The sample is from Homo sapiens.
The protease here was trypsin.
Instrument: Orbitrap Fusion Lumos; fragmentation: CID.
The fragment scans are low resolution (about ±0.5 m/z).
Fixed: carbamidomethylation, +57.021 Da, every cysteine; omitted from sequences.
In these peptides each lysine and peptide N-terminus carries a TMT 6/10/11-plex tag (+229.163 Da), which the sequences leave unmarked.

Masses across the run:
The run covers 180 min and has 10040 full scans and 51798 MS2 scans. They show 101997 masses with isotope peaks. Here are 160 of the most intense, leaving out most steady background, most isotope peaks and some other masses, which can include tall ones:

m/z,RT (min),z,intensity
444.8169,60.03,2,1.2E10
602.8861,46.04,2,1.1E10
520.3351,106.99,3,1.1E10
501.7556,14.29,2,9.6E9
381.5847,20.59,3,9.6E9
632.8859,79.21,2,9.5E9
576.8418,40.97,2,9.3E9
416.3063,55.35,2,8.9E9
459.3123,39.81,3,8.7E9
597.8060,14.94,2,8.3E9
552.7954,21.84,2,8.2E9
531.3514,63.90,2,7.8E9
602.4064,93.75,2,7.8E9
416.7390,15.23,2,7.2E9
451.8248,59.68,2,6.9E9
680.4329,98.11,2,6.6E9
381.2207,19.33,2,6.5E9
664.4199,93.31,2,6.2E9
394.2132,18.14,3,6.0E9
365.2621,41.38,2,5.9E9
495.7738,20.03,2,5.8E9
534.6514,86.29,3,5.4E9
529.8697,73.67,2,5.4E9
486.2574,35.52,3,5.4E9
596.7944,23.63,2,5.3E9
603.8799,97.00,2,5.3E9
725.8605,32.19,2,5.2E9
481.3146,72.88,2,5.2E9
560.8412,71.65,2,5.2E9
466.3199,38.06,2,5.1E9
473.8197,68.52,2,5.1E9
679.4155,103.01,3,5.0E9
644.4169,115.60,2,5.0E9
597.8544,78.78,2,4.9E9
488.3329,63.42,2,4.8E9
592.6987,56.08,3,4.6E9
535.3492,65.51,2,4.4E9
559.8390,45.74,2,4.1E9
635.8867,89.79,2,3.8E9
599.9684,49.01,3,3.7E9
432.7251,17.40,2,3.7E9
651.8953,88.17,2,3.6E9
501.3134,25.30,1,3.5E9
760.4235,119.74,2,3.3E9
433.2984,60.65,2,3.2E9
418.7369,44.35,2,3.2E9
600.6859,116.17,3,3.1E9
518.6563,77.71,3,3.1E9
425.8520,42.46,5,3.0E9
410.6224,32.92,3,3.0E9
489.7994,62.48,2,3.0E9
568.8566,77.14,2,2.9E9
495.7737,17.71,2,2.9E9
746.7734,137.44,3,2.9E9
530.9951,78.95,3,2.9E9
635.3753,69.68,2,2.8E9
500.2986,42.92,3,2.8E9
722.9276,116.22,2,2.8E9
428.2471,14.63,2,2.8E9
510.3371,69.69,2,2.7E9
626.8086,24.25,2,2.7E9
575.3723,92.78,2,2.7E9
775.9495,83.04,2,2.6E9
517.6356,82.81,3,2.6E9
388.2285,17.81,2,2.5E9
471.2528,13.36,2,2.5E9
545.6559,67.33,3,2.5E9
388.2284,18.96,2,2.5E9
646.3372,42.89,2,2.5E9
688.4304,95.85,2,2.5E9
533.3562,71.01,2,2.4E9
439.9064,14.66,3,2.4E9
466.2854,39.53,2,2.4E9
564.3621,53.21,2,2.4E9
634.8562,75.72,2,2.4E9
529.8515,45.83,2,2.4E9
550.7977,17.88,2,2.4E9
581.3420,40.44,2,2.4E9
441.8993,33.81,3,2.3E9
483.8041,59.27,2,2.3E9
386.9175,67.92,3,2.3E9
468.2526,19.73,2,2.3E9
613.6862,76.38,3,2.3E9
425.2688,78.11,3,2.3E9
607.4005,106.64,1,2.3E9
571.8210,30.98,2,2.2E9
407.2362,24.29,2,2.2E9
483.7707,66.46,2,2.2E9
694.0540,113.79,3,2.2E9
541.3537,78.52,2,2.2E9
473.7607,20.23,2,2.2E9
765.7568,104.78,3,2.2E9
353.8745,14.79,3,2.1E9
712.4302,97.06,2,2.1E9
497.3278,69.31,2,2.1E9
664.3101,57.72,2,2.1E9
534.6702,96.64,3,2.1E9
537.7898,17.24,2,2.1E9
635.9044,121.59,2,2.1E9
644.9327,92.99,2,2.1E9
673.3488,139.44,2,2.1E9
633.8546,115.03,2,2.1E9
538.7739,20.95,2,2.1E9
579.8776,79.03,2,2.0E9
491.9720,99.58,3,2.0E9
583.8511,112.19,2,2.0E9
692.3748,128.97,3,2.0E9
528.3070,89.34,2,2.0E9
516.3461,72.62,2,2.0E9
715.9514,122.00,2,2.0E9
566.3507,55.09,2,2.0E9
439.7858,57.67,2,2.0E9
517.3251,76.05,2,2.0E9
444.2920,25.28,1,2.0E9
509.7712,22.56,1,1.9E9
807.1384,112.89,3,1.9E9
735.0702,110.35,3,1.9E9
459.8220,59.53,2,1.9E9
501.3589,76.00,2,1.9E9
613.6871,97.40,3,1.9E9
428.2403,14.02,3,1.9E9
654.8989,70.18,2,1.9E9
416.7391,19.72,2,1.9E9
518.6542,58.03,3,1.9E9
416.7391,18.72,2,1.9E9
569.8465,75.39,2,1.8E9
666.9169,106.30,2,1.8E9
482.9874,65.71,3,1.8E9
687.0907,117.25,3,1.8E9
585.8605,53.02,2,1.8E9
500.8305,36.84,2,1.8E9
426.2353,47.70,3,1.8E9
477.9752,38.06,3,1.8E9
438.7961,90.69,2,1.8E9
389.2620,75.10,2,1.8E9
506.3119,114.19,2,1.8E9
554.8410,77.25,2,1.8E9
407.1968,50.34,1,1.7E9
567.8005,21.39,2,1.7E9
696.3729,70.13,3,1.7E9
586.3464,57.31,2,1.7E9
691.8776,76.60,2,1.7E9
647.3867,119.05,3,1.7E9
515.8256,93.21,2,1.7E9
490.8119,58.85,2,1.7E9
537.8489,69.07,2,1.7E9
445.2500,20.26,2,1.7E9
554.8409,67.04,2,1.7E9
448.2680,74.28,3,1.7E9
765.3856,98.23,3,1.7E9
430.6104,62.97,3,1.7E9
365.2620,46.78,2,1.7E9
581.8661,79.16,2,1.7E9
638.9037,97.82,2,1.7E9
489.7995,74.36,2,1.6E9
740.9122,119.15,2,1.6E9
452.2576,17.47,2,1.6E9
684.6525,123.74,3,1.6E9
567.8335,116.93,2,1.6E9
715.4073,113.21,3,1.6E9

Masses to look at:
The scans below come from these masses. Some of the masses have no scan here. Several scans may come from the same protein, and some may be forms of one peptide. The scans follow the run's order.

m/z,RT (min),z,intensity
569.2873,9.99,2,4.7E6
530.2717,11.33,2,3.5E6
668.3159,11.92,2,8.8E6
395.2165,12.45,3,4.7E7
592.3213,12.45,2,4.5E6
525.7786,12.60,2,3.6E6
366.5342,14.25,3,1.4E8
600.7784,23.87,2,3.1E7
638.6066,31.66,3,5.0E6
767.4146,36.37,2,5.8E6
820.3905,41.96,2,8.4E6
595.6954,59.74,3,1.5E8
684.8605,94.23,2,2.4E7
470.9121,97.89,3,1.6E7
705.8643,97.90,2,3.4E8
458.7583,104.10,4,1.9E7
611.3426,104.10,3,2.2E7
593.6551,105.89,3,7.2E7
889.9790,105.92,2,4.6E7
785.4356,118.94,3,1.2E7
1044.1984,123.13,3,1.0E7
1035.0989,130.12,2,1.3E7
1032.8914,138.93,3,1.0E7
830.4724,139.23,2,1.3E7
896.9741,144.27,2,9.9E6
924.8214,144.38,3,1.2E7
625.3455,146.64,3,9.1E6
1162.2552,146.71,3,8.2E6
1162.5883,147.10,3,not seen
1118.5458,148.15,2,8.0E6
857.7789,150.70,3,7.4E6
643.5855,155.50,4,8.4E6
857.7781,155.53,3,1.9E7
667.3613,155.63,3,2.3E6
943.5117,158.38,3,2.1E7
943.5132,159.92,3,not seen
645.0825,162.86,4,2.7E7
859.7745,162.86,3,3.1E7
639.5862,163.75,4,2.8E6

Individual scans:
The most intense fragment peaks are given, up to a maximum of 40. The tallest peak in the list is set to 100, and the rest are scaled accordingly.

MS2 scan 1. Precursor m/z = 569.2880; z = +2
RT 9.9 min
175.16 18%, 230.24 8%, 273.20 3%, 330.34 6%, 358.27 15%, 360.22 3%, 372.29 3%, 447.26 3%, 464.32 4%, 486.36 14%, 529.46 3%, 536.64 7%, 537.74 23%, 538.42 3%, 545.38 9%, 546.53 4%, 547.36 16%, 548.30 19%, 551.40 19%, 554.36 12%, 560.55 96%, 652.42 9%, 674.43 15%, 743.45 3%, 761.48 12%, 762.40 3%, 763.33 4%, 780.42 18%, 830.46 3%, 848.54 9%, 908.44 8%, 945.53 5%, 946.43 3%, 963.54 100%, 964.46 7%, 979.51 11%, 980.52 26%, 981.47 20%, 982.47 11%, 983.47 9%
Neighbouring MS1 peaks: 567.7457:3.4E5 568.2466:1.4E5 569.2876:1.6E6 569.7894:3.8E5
Rank 1: QQSTSSDR
Certainty: almost certain
From: Unconventional myosin-Ie (MYO1E, Q12965)
Ions assigned: 175.16 is y1, 464.32 is y4, 652.42 is y6, 780.42 is y7, 358.27 is b1, 486.36 is b2, 674.43 is b4, 761.48 is b5, 848.54 is b6, 963.54 is b7, 273.20 is y2-NH3, 360.22 is y3-NH3, 447.26 is y4-NH3, 547.36 is y5-H2O, 548.30 is y5-NH3, 763.33 is y7-NH3, 743.45 is b5-H2O, 830.46 is b6-H2O, 945.53 is b7-H2O, 330.34 is a1, 545.38 is a3, 560.55 is prec-H2O 2+, 964.46 is b7 isotope

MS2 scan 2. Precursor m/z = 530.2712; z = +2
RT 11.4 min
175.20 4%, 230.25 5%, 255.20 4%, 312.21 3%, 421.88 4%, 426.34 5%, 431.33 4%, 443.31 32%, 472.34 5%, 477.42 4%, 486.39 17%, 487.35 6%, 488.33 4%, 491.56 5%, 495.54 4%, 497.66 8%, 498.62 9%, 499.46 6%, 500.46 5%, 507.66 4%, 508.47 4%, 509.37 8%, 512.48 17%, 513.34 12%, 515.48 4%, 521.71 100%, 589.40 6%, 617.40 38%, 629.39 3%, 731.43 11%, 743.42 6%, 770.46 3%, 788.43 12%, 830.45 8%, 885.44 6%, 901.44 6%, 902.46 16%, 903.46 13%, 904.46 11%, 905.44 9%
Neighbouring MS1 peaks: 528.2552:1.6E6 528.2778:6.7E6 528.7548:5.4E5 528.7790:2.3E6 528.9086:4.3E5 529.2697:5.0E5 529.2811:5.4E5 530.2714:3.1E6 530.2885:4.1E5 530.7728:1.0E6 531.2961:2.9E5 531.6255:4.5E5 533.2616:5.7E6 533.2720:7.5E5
Rank 1: SNGENGPR
Certainty: almost certain
From: TBC1 domain family member 10A (TBC1D10A, Q9BXI6)
Ions assigned: 175.20 is y1, 443.31 is y4, 629.39 is y6, 743.42 is y7, 431.33 is b2, 488.33 is b3, 617.40 is b4, 731.43 is b5, 788.43 is b6, 885.44 is b7, 255.20 is y2-NH3, 312.21 is y3-NH3, 426.34 is y4-NH3, 770.46 is b6-H2O, 589.40 is a4, 521.71 is prec-H2O 2+

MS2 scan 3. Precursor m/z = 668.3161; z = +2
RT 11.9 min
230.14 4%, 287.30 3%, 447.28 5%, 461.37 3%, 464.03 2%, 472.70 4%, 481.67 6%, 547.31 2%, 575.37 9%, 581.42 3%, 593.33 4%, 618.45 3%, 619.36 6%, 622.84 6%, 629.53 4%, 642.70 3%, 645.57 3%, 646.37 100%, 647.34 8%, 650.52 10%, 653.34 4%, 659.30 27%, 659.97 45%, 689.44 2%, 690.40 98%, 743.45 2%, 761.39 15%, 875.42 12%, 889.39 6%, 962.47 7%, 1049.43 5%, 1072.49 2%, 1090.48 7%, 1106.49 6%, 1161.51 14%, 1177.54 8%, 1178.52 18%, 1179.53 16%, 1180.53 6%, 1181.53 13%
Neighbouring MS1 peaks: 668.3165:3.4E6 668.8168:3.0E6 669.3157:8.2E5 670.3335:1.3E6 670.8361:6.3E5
Rank 1: GCQDANSQAR
Certainty: almost certain
From: Serine/threonine-protein kinase ATR (ATR, Q13535)
Ions assigned: 461.37 is y4, 646.37 is y6, 889.39 is y8, 1049.43 is y9, 287.30 is b1, 447.28 is b2, 690.40 is b4, 875.42 is b6, 962.47 is b7, 1090.48 is b8, 1161.51 is b9, 1072.49 is b8-H2O, 547.31 is a3, 575.37 is b3 or y5, 761.39 is y7 or b5, 659.30 is prec-H2O 2+, 647.34 is y6 isotope

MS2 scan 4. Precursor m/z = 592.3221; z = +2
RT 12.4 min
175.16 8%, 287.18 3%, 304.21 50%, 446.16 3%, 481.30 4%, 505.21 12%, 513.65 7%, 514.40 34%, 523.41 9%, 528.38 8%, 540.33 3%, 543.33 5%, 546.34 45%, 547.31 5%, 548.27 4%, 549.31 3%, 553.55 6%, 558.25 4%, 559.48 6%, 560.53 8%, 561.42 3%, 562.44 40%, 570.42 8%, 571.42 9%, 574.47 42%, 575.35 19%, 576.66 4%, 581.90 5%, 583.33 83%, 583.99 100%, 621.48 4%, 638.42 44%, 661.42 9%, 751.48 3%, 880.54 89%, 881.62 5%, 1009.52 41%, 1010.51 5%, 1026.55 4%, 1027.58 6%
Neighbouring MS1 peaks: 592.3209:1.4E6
Rank 1: HRDLEER
Certainty: highly likely
From: SR-related and CTD-associated factor 4 (SCAF4, O95104)
Ions assigned: 175.16 is y1, 304.21 is y2, 546.34 is y4, 661.42 is y5, 523.41 is b2, 638.42 is b3, 751.48 is b4, 880.54 is b5, 1009.52 is b6, 287.18 is y2-NH3, 528.38 is y4-H2O, 621.48 is b3-NH3, 505.21 is b6 2+ or b2-H2O, 583.33 is prec-H2O 2+, 547.31 is y4 isotope, 881.62 is b5 isotope, 1010.51 is b6 isotope

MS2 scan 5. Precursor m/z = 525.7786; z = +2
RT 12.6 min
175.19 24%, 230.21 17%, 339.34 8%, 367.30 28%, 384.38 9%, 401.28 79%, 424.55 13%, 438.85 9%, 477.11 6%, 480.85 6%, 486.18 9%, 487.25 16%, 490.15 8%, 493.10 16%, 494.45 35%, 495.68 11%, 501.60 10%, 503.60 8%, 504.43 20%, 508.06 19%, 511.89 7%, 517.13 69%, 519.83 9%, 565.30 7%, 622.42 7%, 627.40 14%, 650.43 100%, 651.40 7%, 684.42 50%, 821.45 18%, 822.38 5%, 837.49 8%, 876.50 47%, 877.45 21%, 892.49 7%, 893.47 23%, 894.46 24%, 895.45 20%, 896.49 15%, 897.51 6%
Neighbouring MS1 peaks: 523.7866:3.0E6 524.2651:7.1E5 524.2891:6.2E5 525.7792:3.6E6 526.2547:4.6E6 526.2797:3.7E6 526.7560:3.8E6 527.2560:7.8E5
Rank 1: HGPEPER
Certainty: highly likely
From: Sterile alpha motif domain-containing protein 1 (SAMD1, Q6SPF0)
Ions assigned: 175.19 is y1, 401.28 is y3, 627.40 is y5, 684.42 is y6, 367.30 is b1, 650.43 is b4, 876.50 is b6, 438.85 is b6 2+, 339.34 is a1, 622.42 is a4, 517.13 is prec-H2O 2+, 651.40 is b4 isotope, 877.45 is b6 isotope

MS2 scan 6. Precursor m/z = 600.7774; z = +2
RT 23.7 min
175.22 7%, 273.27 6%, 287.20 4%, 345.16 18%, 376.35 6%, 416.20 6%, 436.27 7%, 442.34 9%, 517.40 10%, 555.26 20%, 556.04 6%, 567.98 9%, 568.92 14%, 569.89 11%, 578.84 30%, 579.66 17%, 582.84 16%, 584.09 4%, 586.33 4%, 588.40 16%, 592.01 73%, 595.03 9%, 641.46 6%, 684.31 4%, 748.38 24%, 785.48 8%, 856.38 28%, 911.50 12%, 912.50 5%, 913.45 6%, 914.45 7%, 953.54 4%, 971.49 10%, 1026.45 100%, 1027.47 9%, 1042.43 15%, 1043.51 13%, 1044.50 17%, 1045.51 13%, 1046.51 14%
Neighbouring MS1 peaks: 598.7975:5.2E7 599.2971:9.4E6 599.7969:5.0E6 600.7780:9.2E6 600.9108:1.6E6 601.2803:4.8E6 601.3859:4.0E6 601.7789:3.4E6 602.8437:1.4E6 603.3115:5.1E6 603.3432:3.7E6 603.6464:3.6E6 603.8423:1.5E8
Rank 1: DATACYDR
Certainty: almost certain
From: Serine/threonine-protein kinase ATR (ATR, Q13535)
Ions assigned: 175.22 is y1, 684.31 is y5, 785.48 is y6, 856.38 is y7, 345.16 is b1, 416.20 is b2, 517.40 is b3, 588.40 is b4, 748.38 is b5, 911.50 is b6, 1026.45 is b7, 273.27 is y2-NH3, 436.27 is y3-NH3, 592.01 is prec-H2O 2+, 912.50 is b6 isotope, 1027.47 is b7 isotope

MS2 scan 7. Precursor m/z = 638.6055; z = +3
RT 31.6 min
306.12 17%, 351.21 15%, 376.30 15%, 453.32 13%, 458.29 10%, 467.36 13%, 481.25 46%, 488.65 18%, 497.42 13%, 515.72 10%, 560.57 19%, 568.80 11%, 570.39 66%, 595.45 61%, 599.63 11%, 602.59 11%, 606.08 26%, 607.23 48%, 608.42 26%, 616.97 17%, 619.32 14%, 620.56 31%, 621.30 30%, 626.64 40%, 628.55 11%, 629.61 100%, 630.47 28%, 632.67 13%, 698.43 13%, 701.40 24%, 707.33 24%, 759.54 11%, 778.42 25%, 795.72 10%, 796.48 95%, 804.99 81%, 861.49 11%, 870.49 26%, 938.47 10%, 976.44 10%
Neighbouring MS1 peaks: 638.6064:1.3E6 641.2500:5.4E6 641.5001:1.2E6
Rank 1: SQAGGACDCGDSNVMR
Certainty: highly likely
From: E3 ubiquitin-protein ligase UBR3 (UBR3, Q6ZT12)
Ions assigned: 306.12 is y2, 606.08 is y5, 778.42 is y7, 938.47 is y8, 607.23 is y10 2+, 701.40 is b6, 861.49 is b7, 976.44 is b8, 488.65 is b8 2+, 568.80 is b9 2+, 698.43 is b12 2+, 804.99 is b14 2+, 870.49 is b15 2+, 632.67 is prec-H2O 3+

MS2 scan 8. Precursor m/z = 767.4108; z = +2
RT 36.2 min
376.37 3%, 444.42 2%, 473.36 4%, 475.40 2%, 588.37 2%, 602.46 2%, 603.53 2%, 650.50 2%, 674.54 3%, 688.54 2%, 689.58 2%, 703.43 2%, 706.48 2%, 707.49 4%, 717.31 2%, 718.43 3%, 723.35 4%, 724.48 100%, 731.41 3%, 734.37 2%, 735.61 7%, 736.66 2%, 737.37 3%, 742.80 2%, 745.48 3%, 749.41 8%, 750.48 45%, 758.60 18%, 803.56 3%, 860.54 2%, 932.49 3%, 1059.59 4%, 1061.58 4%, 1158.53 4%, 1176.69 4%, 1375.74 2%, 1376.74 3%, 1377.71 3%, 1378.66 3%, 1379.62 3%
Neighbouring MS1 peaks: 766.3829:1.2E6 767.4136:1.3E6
Rank 1: QDEEEAQVK
Certainty: almost certain
From: mRNA export factor GLE1 (GLE1, Q53GS7)
Ions assigned: 376.37 is y1, 475.40 is y2, 603.53 is y3, 674.54 is y4, 803.56 is y5, 932.49 is y6, 1061.58 is y7, 1176.69 is y8, 473.36 is b2, 602.46 is b3, 731.41 is b4, 860.54 is b5, 1059.59 is b7, 1158.53 is b8, 703.43 is a4, 758.60 is prec-H2O 2+

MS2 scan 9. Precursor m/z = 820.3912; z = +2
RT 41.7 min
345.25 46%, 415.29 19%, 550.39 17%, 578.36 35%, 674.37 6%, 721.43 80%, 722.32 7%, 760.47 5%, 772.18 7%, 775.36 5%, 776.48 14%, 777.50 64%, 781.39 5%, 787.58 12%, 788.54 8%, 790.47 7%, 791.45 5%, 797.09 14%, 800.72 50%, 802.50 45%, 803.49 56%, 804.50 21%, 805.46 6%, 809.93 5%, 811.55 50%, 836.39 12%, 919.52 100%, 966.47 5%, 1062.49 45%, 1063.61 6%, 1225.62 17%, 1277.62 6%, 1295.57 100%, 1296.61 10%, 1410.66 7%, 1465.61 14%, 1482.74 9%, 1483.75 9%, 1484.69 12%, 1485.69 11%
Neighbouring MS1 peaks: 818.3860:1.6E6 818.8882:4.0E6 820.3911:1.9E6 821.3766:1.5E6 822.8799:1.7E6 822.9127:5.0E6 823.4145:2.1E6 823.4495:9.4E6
Rank 1: GQYPEDSSSDGLR
Certainty: almost certain
From: Homocysteine-responsive endoplasmic reticulum-resident ubiquitin-like domain member 1 protein (HERPUD1, Q15011)
Ions assigned: 345.25 is y3, 721.43 is y7, 836.39 is y8, 1062.49 is y10, 1225.62 is y11, 415.29 is b2, 578.36 is b3, 919.52 is b6, 1295.57 is b10, 1465.61 is b12, 1277.62 is b10-H2O, 550.39 is a3, 776.48 is a5, 811.55 is prec-H2O 2+, 722.32 is y7 isotope, 1063.61 is y10 isotope, 1296.61 is b10 isotope

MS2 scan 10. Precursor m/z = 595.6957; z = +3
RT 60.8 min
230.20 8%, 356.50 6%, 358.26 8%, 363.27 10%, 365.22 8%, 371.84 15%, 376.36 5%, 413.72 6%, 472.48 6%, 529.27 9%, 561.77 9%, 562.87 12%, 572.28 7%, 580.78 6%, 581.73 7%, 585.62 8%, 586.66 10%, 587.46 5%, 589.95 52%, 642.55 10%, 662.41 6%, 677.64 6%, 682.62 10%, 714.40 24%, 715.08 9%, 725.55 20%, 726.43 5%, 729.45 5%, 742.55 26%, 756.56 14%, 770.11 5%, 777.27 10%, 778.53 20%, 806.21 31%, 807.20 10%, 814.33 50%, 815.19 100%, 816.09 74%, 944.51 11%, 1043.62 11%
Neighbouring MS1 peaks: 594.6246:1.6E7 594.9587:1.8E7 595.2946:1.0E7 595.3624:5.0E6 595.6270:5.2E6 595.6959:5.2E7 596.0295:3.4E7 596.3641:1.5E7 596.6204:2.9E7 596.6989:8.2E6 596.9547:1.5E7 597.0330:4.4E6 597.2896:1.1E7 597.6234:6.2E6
Rank 1: QGNLSSQVPLKR
Certainty: almost certain
From: DNA-dependent protein kinase catalytic subunit (PRKDC, P78527)
Ions assigned: 742.55 is y4, 371.84 is y4 2+, 572.28 is y8 2+, 714.40 is y11 2+, 358.26 is b1, 529.27 is b3, 729.45 is b5, 365.22 is b5 2+, 944.51 is b7, 1043.62 is b8, 806.21 is b11 2+, 725.55 is y4-NH3, 561.77 is b9-H2O 2+, 589.95 is prec-H2O 3+, 726.43 is y4-NH3 isotope

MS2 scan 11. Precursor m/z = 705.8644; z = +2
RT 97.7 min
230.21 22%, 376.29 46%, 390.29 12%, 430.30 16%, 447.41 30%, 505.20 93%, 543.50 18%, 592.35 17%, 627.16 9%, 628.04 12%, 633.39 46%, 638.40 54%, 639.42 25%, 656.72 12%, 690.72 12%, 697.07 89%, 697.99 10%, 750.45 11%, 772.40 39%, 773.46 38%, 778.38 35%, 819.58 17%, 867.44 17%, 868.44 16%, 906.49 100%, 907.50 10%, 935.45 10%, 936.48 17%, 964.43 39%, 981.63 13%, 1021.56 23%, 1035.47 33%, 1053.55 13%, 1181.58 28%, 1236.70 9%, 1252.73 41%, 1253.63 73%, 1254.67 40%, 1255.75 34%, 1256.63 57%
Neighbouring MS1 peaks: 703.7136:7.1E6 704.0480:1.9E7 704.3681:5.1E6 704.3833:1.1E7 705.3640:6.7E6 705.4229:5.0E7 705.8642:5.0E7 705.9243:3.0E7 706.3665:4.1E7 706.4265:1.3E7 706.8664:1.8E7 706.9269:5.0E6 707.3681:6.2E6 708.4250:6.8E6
Rank 1: CDSWWAK
Certainty: almost certain
From: DNA-dependent protein kinase catalytic subunit (PRKDC, P78527)
Ions assigned: 376.29 is y1, 447.41 is y2, 633.39 is y3, 819.58 is y4, 906.49 is y5, 1021.56 is y6, 390.29 is b1, 505.20 is b2, 592.35 is b3, 778.38 is b4, 964.43 is b5, 1035.47 is b6, 430.30 is y2-NH3, 936.48 is a5, 697.07 is prec-H2O 2+, 907.50 is y5 isotope

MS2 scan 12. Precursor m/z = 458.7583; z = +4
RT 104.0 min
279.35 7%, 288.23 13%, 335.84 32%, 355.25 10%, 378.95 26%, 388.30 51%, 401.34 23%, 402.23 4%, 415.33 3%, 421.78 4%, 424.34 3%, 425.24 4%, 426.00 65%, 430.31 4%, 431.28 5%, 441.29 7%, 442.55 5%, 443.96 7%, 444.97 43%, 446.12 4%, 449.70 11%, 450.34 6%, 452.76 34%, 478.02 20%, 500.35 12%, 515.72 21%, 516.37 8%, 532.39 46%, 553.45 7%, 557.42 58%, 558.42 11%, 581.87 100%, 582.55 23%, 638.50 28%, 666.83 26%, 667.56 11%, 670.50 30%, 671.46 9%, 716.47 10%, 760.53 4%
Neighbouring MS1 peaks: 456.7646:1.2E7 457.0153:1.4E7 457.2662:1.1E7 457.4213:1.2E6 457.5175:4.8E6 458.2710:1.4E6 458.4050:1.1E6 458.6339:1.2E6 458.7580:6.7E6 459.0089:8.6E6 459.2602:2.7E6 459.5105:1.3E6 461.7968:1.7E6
Rank 1: HCHEAQAVLGVLLR
Certainty: almost certain
From: Transducin beta-like protein 3 (TBL3, Q12788)
Ions assigned: 288.23 is y2, 401.34 is y3, 500.35 is y4, 557.42 is y5, 279.35 is y5 2+, 670.50 is y6, 335.84 is y6 2+, 532.39 is b7 2+, 355.25 is b7 3+, 581.87 is b8 2+, 638.50 is b9 2+, 426.00 is b9 3+, 666.83 is b10 2+, 444.97 is b10 3+, 716.47 is b11 2+, 478.02 is b11 3+, 515.72 is b12 3+, 402.23 is y3 isotope, 558.42 is y5 isotope, 671.46 is y6 isotope

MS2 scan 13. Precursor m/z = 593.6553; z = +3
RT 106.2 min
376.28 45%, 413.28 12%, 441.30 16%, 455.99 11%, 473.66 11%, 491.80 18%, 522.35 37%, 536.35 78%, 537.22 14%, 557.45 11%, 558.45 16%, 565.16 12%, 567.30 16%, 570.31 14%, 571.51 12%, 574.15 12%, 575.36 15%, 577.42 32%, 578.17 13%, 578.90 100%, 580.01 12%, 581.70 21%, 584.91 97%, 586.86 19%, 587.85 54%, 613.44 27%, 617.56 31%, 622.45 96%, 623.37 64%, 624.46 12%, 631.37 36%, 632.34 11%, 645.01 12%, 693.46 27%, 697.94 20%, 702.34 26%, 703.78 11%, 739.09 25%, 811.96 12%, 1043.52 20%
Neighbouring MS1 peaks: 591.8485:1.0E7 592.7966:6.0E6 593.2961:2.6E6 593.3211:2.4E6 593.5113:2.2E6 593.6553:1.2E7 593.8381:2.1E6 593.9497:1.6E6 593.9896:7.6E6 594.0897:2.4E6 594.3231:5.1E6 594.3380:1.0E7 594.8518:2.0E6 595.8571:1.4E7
Rank 1: QCLPSLDLSCK
Certainty: almost certain
From: DNA-dependent protein kinase catalytic subunit (PRKDC, P78527)
Ions assigned: 376.28 is y1, 536.35 is y2, 623.37 is y3, 1043.52 is b7, 522.35 is b7 2+, 578.90 is b8 2+, 622.45 is b9 2+, 455.99 is b6-H2O 2+, 693.46 is b10-H2O 2+, 613.44 is b9-H2O 2+ or b3-H2O, 631.37 is b3 or y9 2+, 702.34 is b10 2+ or y10-H2O 2+, 587.85 is prec-H2O 3+, 537.22 is y2 isotope, 624.46 is y3 isotope

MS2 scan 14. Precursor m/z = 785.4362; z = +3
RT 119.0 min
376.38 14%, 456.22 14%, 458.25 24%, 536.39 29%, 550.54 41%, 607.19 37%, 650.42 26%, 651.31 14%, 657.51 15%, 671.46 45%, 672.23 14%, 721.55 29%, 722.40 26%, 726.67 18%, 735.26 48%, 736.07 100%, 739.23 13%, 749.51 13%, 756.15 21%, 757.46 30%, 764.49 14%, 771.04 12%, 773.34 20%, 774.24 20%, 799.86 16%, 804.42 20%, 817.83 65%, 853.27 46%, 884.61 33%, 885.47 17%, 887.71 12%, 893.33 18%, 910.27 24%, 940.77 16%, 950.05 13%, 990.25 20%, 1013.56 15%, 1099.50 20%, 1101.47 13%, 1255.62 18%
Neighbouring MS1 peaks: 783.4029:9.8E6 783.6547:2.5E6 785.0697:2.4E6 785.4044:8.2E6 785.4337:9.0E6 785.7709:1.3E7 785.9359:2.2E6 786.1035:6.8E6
Rank 1: KNVDAILEEYANCK
Certainty: almost certain
From: Mortality factor 4-like protein 2 (MORF4L2, Q15014)
Ions assigned: 376.38 is y1, 536.39 is y2, 650.42 is y3, 721.55 is y4, 1013.56 is y6, 1255.62 is y8, 550.54 is b6 2+, 607.19 is b7 2+, 671.46 is b8 2+, 736.07 is b9 2+, 817.83 is b10 2+, 853.27 is b11 2+, 910.27 is b12 2+, 990.25 is b13 2+, 887.71 is a4, 884.61 is y5 or y13 2+, 651.31 is y3 isotope

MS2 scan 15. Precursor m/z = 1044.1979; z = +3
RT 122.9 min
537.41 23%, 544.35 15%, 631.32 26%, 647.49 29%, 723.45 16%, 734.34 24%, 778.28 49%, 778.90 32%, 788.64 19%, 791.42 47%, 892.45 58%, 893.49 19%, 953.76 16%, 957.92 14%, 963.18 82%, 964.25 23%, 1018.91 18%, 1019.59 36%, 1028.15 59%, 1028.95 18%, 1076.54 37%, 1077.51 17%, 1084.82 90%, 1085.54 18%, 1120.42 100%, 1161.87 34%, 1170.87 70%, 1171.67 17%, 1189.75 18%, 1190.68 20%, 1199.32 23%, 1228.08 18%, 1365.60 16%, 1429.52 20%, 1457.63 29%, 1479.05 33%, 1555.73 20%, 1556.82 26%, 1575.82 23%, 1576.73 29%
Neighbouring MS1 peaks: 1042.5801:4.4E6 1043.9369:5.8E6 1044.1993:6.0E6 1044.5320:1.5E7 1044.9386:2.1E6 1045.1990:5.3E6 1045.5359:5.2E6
Rank 1: AIHTAPVATMAFDPTSTLLATGGCDGAVR
Certainty: highly likely
From: Transducin beta-like protein 3 (TBL3, Q12788)
Ions assigned: 734.34 is y7, 791.42 is y8, 892.45 is y9, 1076.54 is y11, 1189.75 is y12, 1575.82 is y16, 788.64 is y16 2+, 723.45 is b5, 647.49 is b11 2+, 1555.73 is b13, 778.28 is b13 2+, 1028.15 is b18 2+, 1084.82 is b19 2+, 1120.42 is b20 2+, 1170.87 is b21 2+, 1199.32 is b22 2+, 1228.08 is b23 2+, 1365.60 is b25 2+, 1429.52 is b27 2+, 1479.05 is b28 2+, 1161.87 is b21-H2O 2+, 893.49 is y9 isotope, 1077.51 is y11 isotope

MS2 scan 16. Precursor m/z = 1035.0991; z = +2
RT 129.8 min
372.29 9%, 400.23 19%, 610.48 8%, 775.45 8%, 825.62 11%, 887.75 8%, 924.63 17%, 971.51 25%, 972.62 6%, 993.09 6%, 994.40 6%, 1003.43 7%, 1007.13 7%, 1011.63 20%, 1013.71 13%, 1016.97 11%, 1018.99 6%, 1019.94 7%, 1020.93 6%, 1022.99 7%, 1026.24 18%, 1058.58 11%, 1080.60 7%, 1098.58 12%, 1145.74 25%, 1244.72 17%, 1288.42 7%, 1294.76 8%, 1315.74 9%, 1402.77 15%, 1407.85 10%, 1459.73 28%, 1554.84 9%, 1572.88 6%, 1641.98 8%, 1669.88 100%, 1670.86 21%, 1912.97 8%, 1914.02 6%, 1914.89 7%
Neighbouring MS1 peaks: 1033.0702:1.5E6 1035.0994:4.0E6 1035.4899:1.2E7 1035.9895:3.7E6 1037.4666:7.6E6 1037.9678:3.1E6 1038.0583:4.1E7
Rank 1: GLPLGSAVSSPVLFSPVGR
Certainty: almost certain
From: Nuclear pore complex protein Nup133 (NUP133, Q8WUM0)
Ions assigned: 775.45 is y7, 971.51 is y9, 1058.58 is y10, 1145.74 is y11, 1244.72 is y12, 1315.74 is y13, 1402.77 is y14, 1459.73 is y15, 1572.88 is y16, 1669.88 is y17, 400.23 is b2, 610.48 is b4, 825.62 is b7, 924.63 is b8, 1011.63 is b9, 1098.58 is b10, 1294.76 is b12, 1407.85 is b13, 1641.98 is b15, 1080.60 is b10-H2O, 372.29 is a2, 1554.84 is b14 or y16-H2O, 1026.24 is prec-H2O 2+, 972.62 is y9 isotope, 1670.86 is y17 isotope

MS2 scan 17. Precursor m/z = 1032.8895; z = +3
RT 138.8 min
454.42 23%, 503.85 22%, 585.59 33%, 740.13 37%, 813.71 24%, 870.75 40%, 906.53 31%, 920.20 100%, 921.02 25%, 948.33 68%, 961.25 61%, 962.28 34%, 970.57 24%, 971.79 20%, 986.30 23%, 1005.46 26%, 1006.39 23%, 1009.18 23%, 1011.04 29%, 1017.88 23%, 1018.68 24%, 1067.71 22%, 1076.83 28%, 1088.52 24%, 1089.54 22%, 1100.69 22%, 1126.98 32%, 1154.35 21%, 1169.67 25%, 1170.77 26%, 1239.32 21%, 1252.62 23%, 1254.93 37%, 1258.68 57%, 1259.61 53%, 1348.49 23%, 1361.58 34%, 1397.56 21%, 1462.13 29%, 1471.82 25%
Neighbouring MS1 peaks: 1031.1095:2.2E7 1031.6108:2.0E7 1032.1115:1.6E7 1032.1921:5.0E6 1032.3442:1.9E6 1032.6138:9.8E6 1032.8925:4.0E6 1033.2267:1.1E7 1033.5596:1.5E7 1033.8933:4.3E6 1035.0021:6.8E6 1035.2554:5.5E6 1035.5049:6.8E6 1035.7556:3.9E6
Rank 1: EGQLLHVYPVLFNVGINEQQTLAER
Certainty: almost certain
From: Inositol polyphosphate 4-phosphatase type II (INPP4B, O15327)
Ions assigned: 1088.52 is y9, 1258.68 is y11, 1471.82 is y13, 454.42 is b6 2+, 503.85 is b7 2+, 1169.67 is b8, 585.59 is b8 2+, 740.13 is b11 2+, 813.71 is b12 2+, 870.75 is b13 2+, 920.20 is b14 2+, 948.33 is b15 2+, 1005.46 is b16 2+, 1126.98 is b18 2+, 1254.93 is b20 2+, 1361.58 is b22 2+, 1397.56 is b23 2+, 1462.13 is b24 2+, 1259.61 is y11 isotope

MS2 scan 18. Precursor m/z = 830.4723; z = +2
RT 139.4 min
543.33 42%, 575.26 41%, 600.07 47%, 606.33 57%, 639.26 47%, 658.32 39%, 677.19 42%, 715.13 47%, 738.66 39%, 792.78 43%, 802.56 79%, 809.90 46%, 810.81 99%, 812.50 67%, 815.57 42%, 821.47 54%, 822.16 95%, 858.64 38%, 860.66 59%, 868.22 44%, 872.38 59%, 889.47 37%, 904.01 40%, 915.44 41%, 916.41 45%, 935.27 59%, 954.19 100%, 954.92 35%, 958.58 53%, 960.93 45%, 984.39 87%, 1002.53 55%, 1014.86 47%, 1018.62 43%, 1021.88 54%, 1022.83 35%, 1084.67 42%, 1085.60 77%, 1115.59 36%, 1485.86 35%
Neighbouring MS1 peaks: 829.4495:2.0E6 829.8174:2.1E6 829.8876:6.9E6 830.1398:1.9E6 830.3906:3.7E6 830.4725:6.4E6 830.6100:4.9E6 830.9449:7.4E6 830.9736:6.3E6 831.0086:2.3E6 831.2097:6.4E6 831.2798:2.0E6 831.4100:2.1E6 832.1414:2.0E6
Rank 1: GNQLCSLISGIIR
Certainty: almost certain
From: mRNA export factor GLE1 (GLE1, Q53GS7)
Ions assigned: 658.32 is y6, 858.64 is y8, 1018.62 is y9, 802.56 is b5, 889.47 is b6, 1002.53 is b7, 1115.59 is b8, 1485.86 is b12, 821.47 is prec-H2O 2+

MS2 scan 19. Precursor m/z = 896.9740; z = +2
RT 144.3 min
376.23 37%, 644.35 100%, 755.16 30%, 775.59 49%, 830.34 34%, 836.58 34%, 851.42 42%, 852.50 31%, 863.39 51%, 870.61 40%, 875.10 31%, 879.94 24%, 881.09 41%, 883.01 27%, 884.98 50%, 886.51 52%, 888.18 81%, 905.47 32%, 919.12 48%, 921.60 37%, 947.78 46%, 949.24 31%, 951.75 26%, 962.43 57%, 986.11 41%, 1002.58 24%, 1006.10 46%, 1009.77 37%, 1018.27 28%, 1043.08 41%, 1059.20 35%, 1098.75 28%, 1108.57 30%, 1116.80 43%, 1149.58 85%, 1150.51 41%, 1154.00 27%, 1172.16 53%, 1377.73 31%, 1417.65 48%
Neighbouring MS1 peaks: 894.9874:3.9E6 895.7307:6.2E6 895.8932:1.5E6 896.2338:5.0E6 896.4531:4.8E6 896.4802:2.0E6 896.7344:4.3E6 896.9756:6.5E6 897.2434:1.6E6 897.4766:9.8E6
Rank 1: WLDMLNNWDK
Certainty: almost certain
From: TBC1 domain family member 10A (TBC1D10A, Q9BXI6)
Ions assigned: 376.23 is y1, 905.47 is y5, 1149.58 is y7, 1377.73 is y9, 644.35 is b3, 1002.58 is b6, 1417.65 is b9, 888.18 is prec-H2O 2+, 1150.51 is y7 isotope

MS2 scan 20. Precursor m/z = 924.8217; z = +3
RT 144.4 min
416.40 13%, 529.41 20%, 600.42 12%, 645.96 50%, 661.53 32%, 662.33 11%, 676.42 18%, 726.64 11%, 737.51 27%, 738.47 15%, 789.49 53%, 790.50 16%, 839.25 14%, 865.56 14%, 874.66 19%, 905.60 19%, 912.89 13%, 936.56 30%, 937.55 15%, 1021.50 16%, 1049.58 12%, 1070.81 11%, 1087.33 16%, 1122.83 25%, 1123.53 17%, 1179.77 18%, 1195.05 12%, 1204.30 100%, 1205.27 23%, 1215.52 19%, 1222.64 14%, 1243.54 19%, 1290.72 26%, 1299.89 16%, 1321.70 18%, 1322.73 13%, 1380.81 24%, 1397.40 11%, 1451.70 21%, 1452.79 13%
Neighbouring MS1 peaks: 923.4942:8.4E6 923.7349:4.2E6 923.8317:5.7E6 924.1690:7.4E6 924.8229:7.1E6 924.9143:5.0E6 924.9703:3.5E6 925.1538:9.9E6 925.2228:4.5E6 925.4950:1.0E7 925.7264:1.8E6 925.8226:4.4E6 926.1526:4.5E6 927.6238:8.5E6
Rank 1: DAIFIMTSNVASDEIAQHALQLR
Certainty: almost certain
From: Mitochondrial disaggregase (CLPB, Q9H078)
Ions assigned: 529.41 is y4, 600.42 is y5, 737.51 is y6, 865.56 is y7, 936.56 is y8, 1380.81 is y12, 1451.70 is y13, 726.64 is y13 2+, 676.42 is b4, 789.49 is b5, 1021.50 is b7, 1222.64 is b9, 1321.70 is b10, 661.53 is b10 2+, 1087.33 is b18 2+, 1243.54 is b21 2+, 1299.89 is b22 2+, 1290.72 is b22-H2O 2+, 416.40 is y3 or b2, 1122.83 is y20 2+ or b19 2+, 738.47 is y6 isotope, 790.50 is b5 isotope, 937.55 is y8 isotope, 1322.73 is b10 isotope, 1452.79 is y13 isotope

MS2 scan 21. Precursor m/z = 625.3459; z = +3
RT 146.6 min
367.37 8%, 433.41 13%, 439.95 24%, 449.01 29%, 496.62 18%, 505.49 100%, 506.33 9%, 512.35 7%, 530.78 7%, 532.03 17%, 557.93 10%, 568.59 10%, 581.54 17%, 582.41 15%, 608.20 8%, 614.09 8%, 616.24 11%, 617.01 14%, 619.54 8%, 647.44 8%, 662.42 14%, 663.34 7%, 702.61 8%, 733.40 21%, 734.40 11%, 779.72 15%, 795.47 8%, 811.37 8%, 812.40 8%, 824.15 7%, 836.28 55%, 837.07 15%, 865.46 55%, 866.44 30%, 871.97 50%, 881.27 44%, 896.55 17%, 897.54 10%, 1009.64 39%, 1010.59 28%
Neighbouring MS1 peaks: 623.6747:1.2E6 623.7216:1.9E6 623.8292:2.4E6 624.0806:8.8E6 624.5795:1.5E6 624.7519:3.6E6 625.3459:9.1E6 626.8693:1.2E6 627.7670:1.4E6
Rank 1: TFFASLLPEGPPAIAN
Certainty: about even
From: Homocysteine-responsive endoplasmic reticulum-resident ubiquitin-like domain member 1 protein (HERPUD1, Q15011), if the peptide is right
Ions assigned: 865.46 is y9, 896.55 is b6, 1009.64 is b7, 505.49 is b7 2+, 779.72 is b13 2+, 836.28 is b14 2+, 871.97 is b15 2+, 619.54 is prec-H2O 3+, 866.44 is y9 isotope, 897.54 is b6 isotope, 1010.59 is b7 isotope

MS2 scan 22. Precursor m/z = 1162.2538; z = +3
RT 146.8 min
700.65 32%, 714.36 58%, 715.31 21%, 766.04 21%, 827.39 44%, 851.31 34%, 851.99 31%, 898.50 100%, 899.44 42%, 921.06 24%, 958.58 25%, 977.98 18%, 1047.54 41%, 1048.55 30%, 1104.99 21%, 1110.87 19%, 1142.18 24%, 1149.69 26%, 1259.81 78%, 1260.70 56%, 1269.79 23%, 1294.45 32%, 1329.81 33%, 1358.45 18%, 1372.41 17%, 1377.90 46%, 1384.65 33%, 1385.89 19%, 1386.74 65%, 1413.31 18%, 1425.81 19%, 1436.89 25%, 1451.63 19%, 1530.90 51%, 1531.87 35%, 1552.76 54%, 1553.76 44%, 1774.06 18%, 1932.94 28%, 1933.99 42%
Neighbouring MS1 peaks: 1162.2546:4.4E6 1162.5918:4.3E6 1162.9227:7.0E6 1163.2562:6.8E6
Rank 1: LYQSNLVLVSAINGACPAGGCLVALTCDYR
Certainty: highly likely
From: Enoyl-CoA delta isomerase 1, mitochondrial (ECI1, P42126)
Ions assigned: 714.36 is y5, 827.39 is y6, 898.50 is y7, 1384.65 is y12, 1552.76 is y14, 921.06 is y17 2+, 977.98 is y18 2+, 1047.54 is b7, 1259.81 is b9, 1530.90 is b12, 766.04 is b12 2+, 1932.94 is b16, 1294.45 is b23 2+, 1329.81 is b24 2+, 1436.89 is b26 2+, 1104.99 is y21-NH3 2+ or y21-H2O 2+, 715.31 is y5 isotope, 899.44 is y7 isotope, 1048.55 is b7 isotope, 1260.70 is b9 isotope, 1531.87 is b12 isotope, 1553.76 is y14 isotope

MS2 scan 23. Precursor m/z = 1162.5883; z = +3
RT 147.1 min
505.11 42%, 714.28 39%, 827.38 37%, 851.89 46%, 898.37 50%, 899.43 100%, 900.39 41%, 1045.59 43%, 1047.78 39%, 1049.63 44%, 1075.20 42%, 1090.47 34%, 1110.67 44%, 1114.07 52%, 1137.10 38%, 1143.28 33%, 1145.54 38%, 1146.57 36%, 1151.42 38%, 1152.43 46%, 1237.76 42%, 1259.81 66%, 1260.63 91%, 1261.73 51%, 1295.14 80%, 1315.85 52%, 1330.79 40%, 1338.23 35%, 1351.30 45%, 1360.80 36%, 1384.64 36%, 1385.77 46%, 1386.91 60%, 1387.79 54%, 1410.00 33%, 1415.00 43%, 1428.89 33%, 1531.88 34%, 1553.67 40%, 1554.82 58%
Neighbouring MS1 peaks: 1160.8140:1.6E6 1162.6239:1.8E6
Rank 1: LYQSNLVLVSAIN[Deamidated]GACPAGGCLVALTCDYR
Certainty: about even
Close rivals: LYQSNLVLVSAINGACPAGGCLVALTCDYR as its M+1 isotope [less likely]
From: Enoyl-CoA delta isomerase 1, mitochondrial (ECI1, P42126), if the peptide is right
Ions assigned (top candidate): 714.28 is y5, 827.38 is y6, 898.37 is y7, 1110.67 is y9, 1384.64 is y12, 1114.07 is y21 2+, 1047.78 is b7, 1259.81 is b9, 1295.14 is b23 2+, 1386.91 is b25 2+

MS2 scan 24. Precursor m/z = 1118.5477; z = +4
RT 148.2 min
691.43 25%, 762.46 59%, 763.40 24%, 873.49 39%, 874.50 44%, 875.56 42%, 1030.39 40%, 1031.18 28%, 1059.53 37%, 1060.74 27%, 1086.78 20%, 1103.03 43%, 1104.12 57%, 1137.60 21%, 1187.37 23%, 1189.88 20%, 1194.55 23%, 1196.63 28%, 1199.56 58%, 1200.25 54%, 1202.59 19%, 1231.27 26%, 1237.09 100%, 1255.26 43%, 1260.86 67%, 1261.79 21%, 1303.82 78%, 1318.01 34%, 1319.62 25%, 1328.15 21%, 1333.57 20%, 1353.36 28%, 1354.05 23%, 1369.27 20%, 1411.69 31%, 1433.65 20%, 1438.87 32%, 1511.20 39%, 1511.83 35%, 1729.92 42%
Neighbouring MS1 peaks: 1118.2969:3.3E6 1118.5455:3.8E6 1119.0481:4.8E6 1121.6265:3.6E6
Rank 1: QDWVDGEPTEAEKDFWELASLDCYNHLAEWK as its M+2 isotope
Certainty: highly likely
From: DNA-dependent protein kinase catalytic subunit (PRKDC, P78527)
Ions assigned: 691.43 is y3, 762.46 is y4, 1137.60 is y24 3+, 873.49 is b5, 1059.53 is b7, 1196.63 is b16 2+, 1318.01 is b18 2+, 1353.36 is b19 2+, 1511.20 is b22 2+, 763.40 is y4 isotope

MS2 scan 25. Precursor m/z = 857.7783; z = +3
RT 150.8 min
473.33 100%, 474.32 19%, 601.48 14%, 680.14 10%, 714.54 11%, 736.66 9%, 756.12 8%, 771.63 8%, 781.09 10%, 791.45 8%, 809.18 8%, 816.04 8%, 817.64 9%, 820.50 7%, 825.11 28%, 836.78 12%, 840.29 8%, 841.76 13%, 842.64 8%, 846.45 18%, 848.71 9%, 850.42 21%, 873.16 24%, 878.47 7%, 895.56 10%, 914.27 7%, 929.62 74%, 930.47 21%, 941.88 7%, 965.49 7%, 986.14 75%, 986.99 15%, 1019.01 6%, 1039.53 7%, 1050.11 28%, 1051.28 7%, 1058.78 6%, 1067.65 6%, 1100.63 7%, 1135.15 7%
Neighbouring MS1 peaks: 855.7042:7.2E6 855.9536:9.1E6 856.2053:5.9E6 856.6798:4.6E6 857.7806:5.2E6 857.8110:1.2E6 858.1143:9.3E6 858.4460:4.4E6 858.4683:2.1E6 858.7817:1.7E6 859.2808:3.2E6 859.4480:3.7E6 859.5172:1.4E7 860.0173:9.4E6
Rank 1: MFTAGIDLMDM[Oxidation]ASDILQPK
Certainty: about even
Close rivals: MFTAGIDLM[Oxidation]DMASDILQPK [about even]
Same sequence; the site is what is uncertain.
From: Delta(3,5)-Delta(2,4)-dienoyl-CoA isomerase, mitochondrial (ECH1, Q13011)
Ions assigned (top candidate): 473.33 is y2, 601.48 is y3, 714.54 is y4, 1100.63 is y8, 850.42 is b6, 965.49 is b7, 736.66 is b11 2+, 873.16 is b14 2+, 929.62 is b15 2+, 986.14 is b16 2+, 1050.11 is b17 2+, 474.32 is y2 isotope

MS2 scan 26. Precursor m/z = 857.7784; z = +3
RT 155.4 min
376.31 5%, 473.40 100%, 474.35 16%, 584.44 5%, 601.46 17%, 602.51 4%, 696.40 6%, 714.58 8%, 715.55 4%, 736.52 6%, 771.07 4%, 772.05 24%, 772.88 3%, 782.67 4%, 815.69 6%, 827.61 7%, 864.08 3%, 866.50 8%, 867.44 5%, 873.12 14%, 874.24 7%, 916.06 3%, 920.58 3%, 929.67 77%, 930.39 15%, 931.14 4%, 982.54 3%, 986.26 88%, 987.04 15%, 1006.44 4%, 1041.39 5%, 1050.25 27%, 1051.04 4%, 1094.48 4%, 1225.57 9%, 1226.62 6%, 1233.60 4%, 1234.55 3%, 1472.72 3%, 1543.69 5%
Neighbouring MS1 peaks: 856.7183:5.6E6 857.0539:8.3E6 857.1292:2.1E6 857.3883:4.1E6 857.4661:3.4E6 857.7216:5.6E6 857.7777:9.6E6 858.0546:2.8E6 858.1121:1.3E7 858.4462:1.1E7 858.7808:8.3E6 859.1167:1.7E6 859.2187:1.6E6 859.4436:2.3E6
Rank 1: M[Oxidation]FTAGIDLMDMASDILQPK
Certainty: almost certain
From: Delta(3,5)-Delta(2,4)-dienoyl-CoA isomerase, mitochondrial (ECH1, Q13011)
Ions assigned: 376.31 is y1, 473.40 is y2, 601.46 is y3, 714.58 is y4, 827.61 is y5, 696.40 is b4, 866.50 is b6, 1094.48 is b8, 1225.57 is b9, 736.52 is b11 2+, 772.05 is b12 2+, 815.69 is b13 2+, 873.12 is b14 2+, 929.67 is b15 2+, 986.26 is b16 2+, 1050.25 is b17 2+, 584.44 is y3-NH3, 864.08 is b14-H2O 2+, 920.58 is b15-H2O 2+, 474.35 is y2 isotope, 602.51 is y3 isotope, 715.55 is y4 isotope, 867.44 is b6 isotope, 1226.62 is b9 isotope

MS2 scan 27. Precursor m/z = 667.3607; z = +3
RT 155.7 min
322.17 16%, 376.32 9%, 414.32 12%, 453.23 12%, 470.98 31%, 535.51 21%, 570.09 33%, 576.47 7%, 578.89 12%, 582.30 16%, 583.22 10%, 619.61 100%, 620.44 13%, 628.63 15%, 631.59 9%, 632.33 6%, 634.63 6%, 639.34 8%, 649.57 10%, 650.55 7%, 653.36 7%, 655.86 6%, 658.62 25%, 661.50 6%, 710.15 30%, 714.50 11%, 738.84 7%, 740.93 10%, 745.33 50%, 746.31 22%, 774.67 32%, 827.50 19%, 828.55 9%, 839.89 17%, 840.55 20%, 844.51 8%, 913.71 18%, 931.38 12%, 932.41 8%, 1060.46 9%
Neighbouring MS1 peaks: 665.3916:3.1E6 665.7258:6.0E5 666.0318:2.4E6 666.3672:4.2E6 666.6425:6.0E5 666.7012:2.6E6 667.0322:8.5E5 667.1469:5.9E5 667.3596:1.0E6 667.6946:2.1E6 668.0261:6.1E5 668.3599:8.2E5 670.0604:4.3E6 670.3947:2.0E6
Rank 1: VTQVGLLESVYEMFR
Certainty: almost certain
From: DNA-dependent protein kinase catalytic subunit (PRKDC, P78527)
Ions assigned: 322.17 is y2, 453.23 is y3, 582.30 is y4, 745.33 is y5, 844.51 is y6, 931.38 is y7, 1060.46 is y8, 714.50 is b5, 827.50 is b6, 470.98 is b7 2+, 535.51 is b8 2+, 628.63 is b10 2+, 710.15 is b11 2+, 774.67 is b12 2+, 839.89 is b13 2+, 913.71 is b14 2+, 639.34 is b4-H2O, 570.09 is b9-H2O 2+, 619.61 is b10-H2O 2+, 661.50 is prec-H2O 3+, 746.31 is y5 isotope, 828.55 is b6 isotope, 932.41 is y7 isotope

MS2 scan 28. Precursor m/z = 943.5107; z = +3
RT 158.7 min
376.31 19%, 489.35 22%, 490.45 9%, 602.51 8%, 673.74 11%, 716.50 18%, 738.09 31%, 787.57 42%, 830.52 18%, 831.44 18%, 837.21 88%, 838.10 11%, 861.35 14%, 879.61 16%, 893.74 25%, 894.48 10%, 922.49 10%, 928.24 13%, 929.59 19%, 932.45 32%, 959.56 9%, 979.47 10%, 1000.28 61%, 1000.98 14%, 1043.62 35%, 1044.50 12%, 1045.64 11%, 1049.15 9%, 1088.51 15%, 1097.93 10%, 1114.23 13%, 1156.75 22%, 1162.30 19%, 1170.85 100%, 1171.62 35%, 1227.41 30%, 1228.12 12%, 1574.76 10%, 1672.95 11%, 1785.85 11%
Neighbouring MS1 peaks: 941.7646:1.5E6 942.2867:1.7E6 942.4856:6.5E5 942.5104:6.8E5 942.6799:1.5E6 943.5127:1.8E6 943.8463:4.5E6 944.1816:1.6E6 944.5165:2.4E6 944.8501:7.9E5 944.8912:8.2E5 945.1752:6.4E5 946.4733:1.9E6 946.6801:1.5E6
Rank 1: DAPMDSIEWAEVVINVNNILK
Certainty: almost certain
From: Nuclear pore complex protein Nup133 (NUP133, Q8WUM0)
Ions assigned: 376.31 is y1, 489.35 is y2, 602.51 is y3, 716.50 is y4, 830.52 is y5, 929.59 is y6, 1043.62 is y7, 1156.75 is y8, 959.56 is b7, 1088.51 is b8, 673.74 is b10 2+, 738.09 is b11 2+, 787.57 is b12 2+, 1672.95 is b13, 837.21 is b13 2+, 1785.85 is b14, 893.74 is b14 2+, 1000.28 is b16 2+, 1114.23 is b18 2+, 1170.85 is b19 2+, 1227.41 is b20 2+, 490.45 is y2 isotope, 1044.50 is y7 isotope

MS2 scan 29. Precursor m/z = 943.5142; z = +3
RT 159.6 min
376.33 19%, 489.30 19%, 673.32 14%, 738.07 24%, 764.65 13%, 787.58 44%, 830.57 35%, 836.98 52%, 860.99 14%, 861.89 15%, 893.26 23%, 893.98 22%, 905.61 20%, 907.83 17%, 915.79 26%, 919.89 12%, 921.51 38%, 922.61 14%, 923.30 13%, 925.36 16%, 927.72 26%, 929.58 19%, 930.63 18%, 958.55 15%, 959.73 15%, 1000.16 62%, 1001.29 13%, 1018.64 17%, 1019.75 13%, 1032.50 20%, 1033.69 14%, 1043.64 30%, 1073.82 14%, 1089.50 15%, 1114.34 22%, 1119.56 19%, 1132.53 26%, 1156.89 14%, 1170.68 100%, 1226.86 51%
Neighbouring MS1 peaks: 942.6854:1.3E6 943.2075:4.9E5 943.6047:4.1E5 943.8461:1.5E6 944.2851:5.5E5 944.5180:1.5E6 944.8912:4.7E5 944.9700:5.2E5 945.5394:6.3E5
Same precursor as scan 28. The peaks in common include that scan's b16 2+, b18 2+, b19 2+, y1, y2, y5, y6 and y7.
Rank 1: DAPMDSIEWAEVVINVNNILK
Certainty: highly likely
From: Nuclear pore complex protein Nup133 (NUP133, Q8WUM0)
Ions assigned: 376.33 is y1, 489.30 is y2, 830.57 is y5, 929.58 is y6, 1043.64 is y7, 673.32 is b10 2+, 738.07 is b11 2+, 787.58 is b12 2+, 836.98 is b13 2+, 1000.16 is b16 2+, 1114.34 is b18 2+, 1170.68 is b19 2+, 1226.86 is b20 2+

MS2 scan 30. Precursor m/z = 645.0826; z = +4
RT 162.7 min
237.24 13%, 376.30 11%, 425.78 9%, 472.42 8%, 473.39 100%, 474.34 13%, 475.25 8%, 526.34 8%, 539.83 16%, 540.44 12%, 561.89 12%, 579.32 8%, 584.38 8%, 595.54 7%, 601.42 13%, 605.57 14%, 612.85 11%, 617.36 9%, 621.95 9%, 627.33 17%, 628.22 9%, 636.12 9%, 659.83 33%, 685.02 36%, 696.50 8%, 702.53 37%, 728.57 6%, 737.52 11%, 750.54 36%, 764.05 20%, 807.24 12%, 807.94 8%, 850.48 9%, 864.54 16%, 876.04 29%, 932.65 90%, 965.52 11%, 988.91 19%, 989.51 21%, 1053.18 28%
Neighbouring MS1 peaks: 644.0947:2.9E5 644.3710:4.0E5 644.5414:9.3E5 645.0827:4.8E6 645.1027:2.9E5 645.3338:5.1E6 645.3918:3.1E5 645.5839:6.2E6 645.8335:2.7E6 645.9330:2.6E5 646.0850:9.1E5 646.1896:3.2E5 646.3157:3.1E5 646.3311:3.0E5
Against scan 26, the neutral mass is about 5.99 Da heavier. The peaks in common include that scan's y1, y2 and y3. Shifted by that mass, divided by the ion's charge: scan 26's b14 2+ to 876.04, b15 2+ to 932.65, b16 2+ to 988.91, b17 2+ to 1053.18.
Rank 1: MFTAGIDLMDMASDILQPK + a sodium ion in place of a proton (+21.982 Da) (site open)
Certainty: highly likely
From: Delta(3,5)-Delta(2,4)-dienoyl-CoA isomerase, mitochondrial (ECH1, Q13011)
Ions assigned: 376.30 is y1, 473.39 is y2, 237.24 is y2 2+, 601.42 is y3, 526.34 is y7 2+, 561.89 is y8 2+, 627.33 is y9 2+, 685.02 is y10 2+, 750.54 is y11 2+, 864.54 is y13 2+, 737.52 is b5, 850.48 is b6, 425.78 is b6 2+, 965.52 is b7, 539.83 is b8 2+, 605.57 is b9 2+, 728.57 is b11 2+, 764.05 is b12 2+, 876.04 is b14 2+, 932.65 is b15 2+, 988.91 is b16 2+, 1053.18 is b17 2+, 584.38 is y3-NH3, 696.50 is y4-H2O, 807.24 is y12 2+ or b13 2+, 474.34 is y2 isotope

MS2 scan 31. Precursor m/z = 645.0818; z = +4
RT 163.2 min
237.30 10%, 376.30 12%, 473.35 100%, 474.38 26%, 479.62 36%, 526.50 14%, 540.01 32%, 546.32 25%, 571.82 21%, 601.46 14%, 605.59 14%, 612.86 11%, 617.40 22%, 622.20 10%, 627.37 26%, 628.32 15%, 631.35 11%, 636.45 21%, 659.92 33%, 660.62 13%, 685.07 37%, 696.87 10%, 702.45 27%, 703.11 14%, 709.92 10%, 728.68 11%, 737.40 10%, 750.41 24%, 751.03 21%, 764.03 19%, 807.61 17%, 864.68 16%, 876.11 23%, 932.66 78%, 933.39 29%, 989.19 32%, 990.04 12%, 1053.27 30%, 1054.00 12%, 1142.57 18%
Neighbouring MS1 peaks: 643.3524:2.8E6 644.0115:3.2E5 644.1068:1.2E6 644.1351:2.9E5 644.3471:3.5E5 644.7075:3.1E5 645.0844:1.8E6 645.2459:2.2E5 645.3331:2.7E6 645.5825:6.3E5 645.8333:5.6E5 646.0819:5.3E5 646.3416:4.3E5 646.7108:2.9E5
Same precursor as scan 30. Recurring here: that scan's y2, y2 2+, y3, y7 2+, y9 2+, y10 2+, y11 2+ and y13 2+.
Rank 1: MFTAGIDLMDMASDILQPK with a sodium ion in place of a proton (+21.982 Da) (unlocalised)
Certainty: highly likely
From: Delta(3,5)-Delta(2,4)-dienoyl-CoA isomerase, mitochondrial (ECH1, Q13011)
Ions assigned: 376.30 is y1, 473.35 is y2, 237.30 is y2 2+, 601.46 is y3, 526.50 is y7 2+, 627.37 is y9 2+, 685.07 is y10 2+, 750.41 is y11 2+, 864.68 is y13 2+, 737.40 is b5, 540.01 is b8 2+, 605.59 is b9 2+, 728.68 is b11 2+, 764.03 is b12 2+, 876.11 is b14 2+, 932.66 is b15 2+, 989.19 is b16 2+, 1053.27 is b17 2+, 474.38 is y2 isotope

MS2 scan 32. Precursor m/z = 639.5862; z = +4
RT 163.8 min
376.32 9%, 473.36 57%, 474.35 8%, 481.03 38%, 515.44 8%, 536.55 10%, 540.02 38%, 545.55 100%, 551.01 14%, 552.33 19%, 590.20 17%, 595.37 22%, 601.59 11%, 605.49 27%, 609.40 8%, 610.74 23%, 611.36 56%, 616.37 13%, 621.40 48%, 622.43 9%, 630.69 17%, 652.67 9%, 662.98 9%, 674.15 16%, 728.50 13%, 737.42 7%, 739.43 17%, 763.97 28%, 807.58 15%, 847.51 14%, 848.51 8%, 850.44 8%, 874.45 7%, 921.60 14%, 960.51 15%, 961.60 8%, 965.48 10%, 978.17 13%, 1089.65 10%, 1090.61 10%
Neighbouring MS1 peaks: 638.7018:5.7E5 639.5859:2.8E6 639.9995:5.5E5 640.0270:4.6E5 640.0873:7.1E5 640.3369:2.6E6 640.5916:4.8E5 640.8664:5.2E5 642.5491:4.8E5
Against scan 26, this peptide measures about 16.00 Da lighter. The peaks in common include that scan's y1, y2 and y3. Moved by the same mass, divided by the ion's charge: that scan's b6 to 850.44, b11 2+ to 728.50, b12 2+ to 763.97, b13 2+ to 807.58, b15 2+ to 921.60.
Rank 1: MFTAGIDLMDMASDILQPK
Certainty: almost certain
From: Delta(3,5)-Delta(2,4)-dienoyl-CoA isomerase, mitochondrial (ECH1, Q13011)
Ions assigned: 376.32 is y1, 473.36 is y2, 601.59 is y3, 515.44 is y7 2+, 551.01 is y8 2+, 616.37 is y9 2+, 674.15 is y10 2+, 739.43 is y11 2+, 609.40 is b3, 737.42 is b5, 850.44 is b6, 965.48 is b7, 540.02 is b8 2+, 605.49 is b9 2+, 662.98 is b10 2+, 728.50 is b11 2+, 763.97 is b12 2+, 807.58 is b13 2+, 921.60 is b15 2+, 978.17 is b16 2+, 1090.61 is b18 2+, 474.35 is y2 isotope

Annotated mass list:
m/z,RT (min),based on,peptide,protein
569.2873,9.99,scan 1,QQSTSSDR,MYO1E
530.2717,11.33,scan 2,SNGENGPR,TBC1D10A
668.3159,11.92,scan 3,GCQDANSQAR,ATR
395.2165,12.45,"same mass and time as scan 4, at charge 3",HRDLEER,SCAF4
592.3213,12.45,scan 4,HRDLEER,SCAF4
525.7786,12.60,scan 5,HGPEPER,SAMD1
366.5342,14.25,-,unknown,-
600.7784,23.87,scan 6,DATACYDR,ATR
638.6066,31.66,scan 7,SQAGGACDCGDSNVMR,UBR3
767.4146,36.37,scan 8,QDEEEAQVK,GLE1
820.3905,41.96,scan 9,GQYPEDSSSDGLR,HERPUD1
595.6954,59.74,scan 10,QGNLSSQVPLKR,PRKDC
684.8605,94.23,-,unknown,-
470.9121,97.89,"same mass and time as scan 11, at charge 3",CDSWWAK,PRKDC
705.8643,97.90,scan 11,CDSWWAK,PRKDC
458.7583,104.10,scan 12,HCHEAQAVLGVLLR,TBL3
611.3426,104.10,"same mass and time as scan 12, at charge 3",HCHEAQAVLGVLLR,TBL3
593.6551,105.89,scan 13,QCLPSLDLSCK,PRKDC
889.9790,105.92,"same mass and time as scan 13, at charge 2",QCLPSLDLSCK,PRKDC
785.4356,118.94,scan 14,KNVDAILEEYANCK,MORF4L2
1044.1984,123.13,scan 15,AIHTAPVATMAFDPTSTLLATGGCDGAVR,TBL3
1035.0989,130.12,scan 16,GLPLGSAVSSPVLFSPVGR,NUP133
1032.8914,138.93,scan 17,EGQLLHVYPVLFNVGINEQQTLAER,INPP4B
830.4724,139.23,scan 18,GNQLCSLISGIIR,GLE1
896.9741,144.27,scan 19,WLDMLNNWDK,TBC1D10A
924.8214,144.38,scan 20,DAIFIMTSNVASDEIAQHALQLR,CLPB
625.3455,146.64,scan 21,TFFASLLPEGPPAIAN (uncertain),"HERPUD1, if the peptide is right"
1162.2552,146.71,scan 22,LYQSNLVLVSAINGACPAGGCLVALTCDYR,ECI1
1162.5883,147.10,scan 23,LYQSNLVLVSAIN[Deamidated]GACPAGGCLVALTCDYR (only a guess),"ECI1, if the peptide is right"
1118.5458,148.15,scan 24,QDWVDGEPTEAEKDFWELASLDCYNHLAEWK as its M+2 isotope,PRKDC
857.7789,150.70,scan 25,MFTAGIDLMDM[Oxidation]ASDILQPK (site uncertain),ECH1
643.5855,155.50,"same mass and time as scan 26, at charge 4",M[Oxidation]FTAGIDLMDMASDILQPK,ECH1
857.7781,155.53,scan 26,M[Oxidation]FTAGIDLMDMASDILQPK,ECH1
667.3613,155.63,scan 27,VTQVGLLESVYEMFR,PRKDC
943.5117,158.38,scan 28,DAPMDSIEWAEVVINVNNILK,NUP133
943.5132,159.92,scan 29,DAPMDSIEWAEVVINVNNILK,NUP133
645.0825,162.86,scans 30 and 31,"MFTAGIDLMDMASDILQPK plus a sodium ion in place of a proton (+21.982 Da), site not determined",ECH1
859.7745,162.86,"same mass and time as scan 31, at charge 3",MFTAGIDLMDMASDILQPK with a sodium ion in place of a proton (+21.982 Da) (unlocalised),ECH1
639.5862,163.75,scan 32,MFTAGIDLMDMASDILQPK,ECH1

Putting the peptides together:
- Scans 2 and 19: 2 peptides of TBC1 domain family member 10A (TBC1D10A, Q9BXI6). These scans cover residues 4-11 and 86-95 of its 508 residues.
- Scans 3 and 6: 2 peptides of Serine/threonine-protein kinase ATR (ATR, Q13535). These scans cover residues 1342-1351 and 1717-1724 of its 2644 residues.
- Scans 8 and 18: 2 peptides of mRNA export factor GLE1 (GLE1, Q53GS7). These scans cover residues 283-295 and 339-347 of its 698 residues.
- Scans 10, 11, 13, 24 and 27: 5 peptides of DNA-dependent protein kinase catalytic subunit (PRKDC, P78527). These scans cover residues 1498-1508, 1629-1635, 1792-1806, 2979-3009 and 3148-3159 of its 4128 residues.
- Scans 12 and 15: 2 peptides of Transducin beta-like protein 3 (TBL3, Q12788). These scans cover residues 106-134 and 727-740 of its 808 residues.
- Scans 16, 28 and 29: 2 peptides of Nuclear pore complex protein Nup133 (NUP133, Q8WUM0). These scans cover residues 36-54 and 713-733 of its 1156 residues.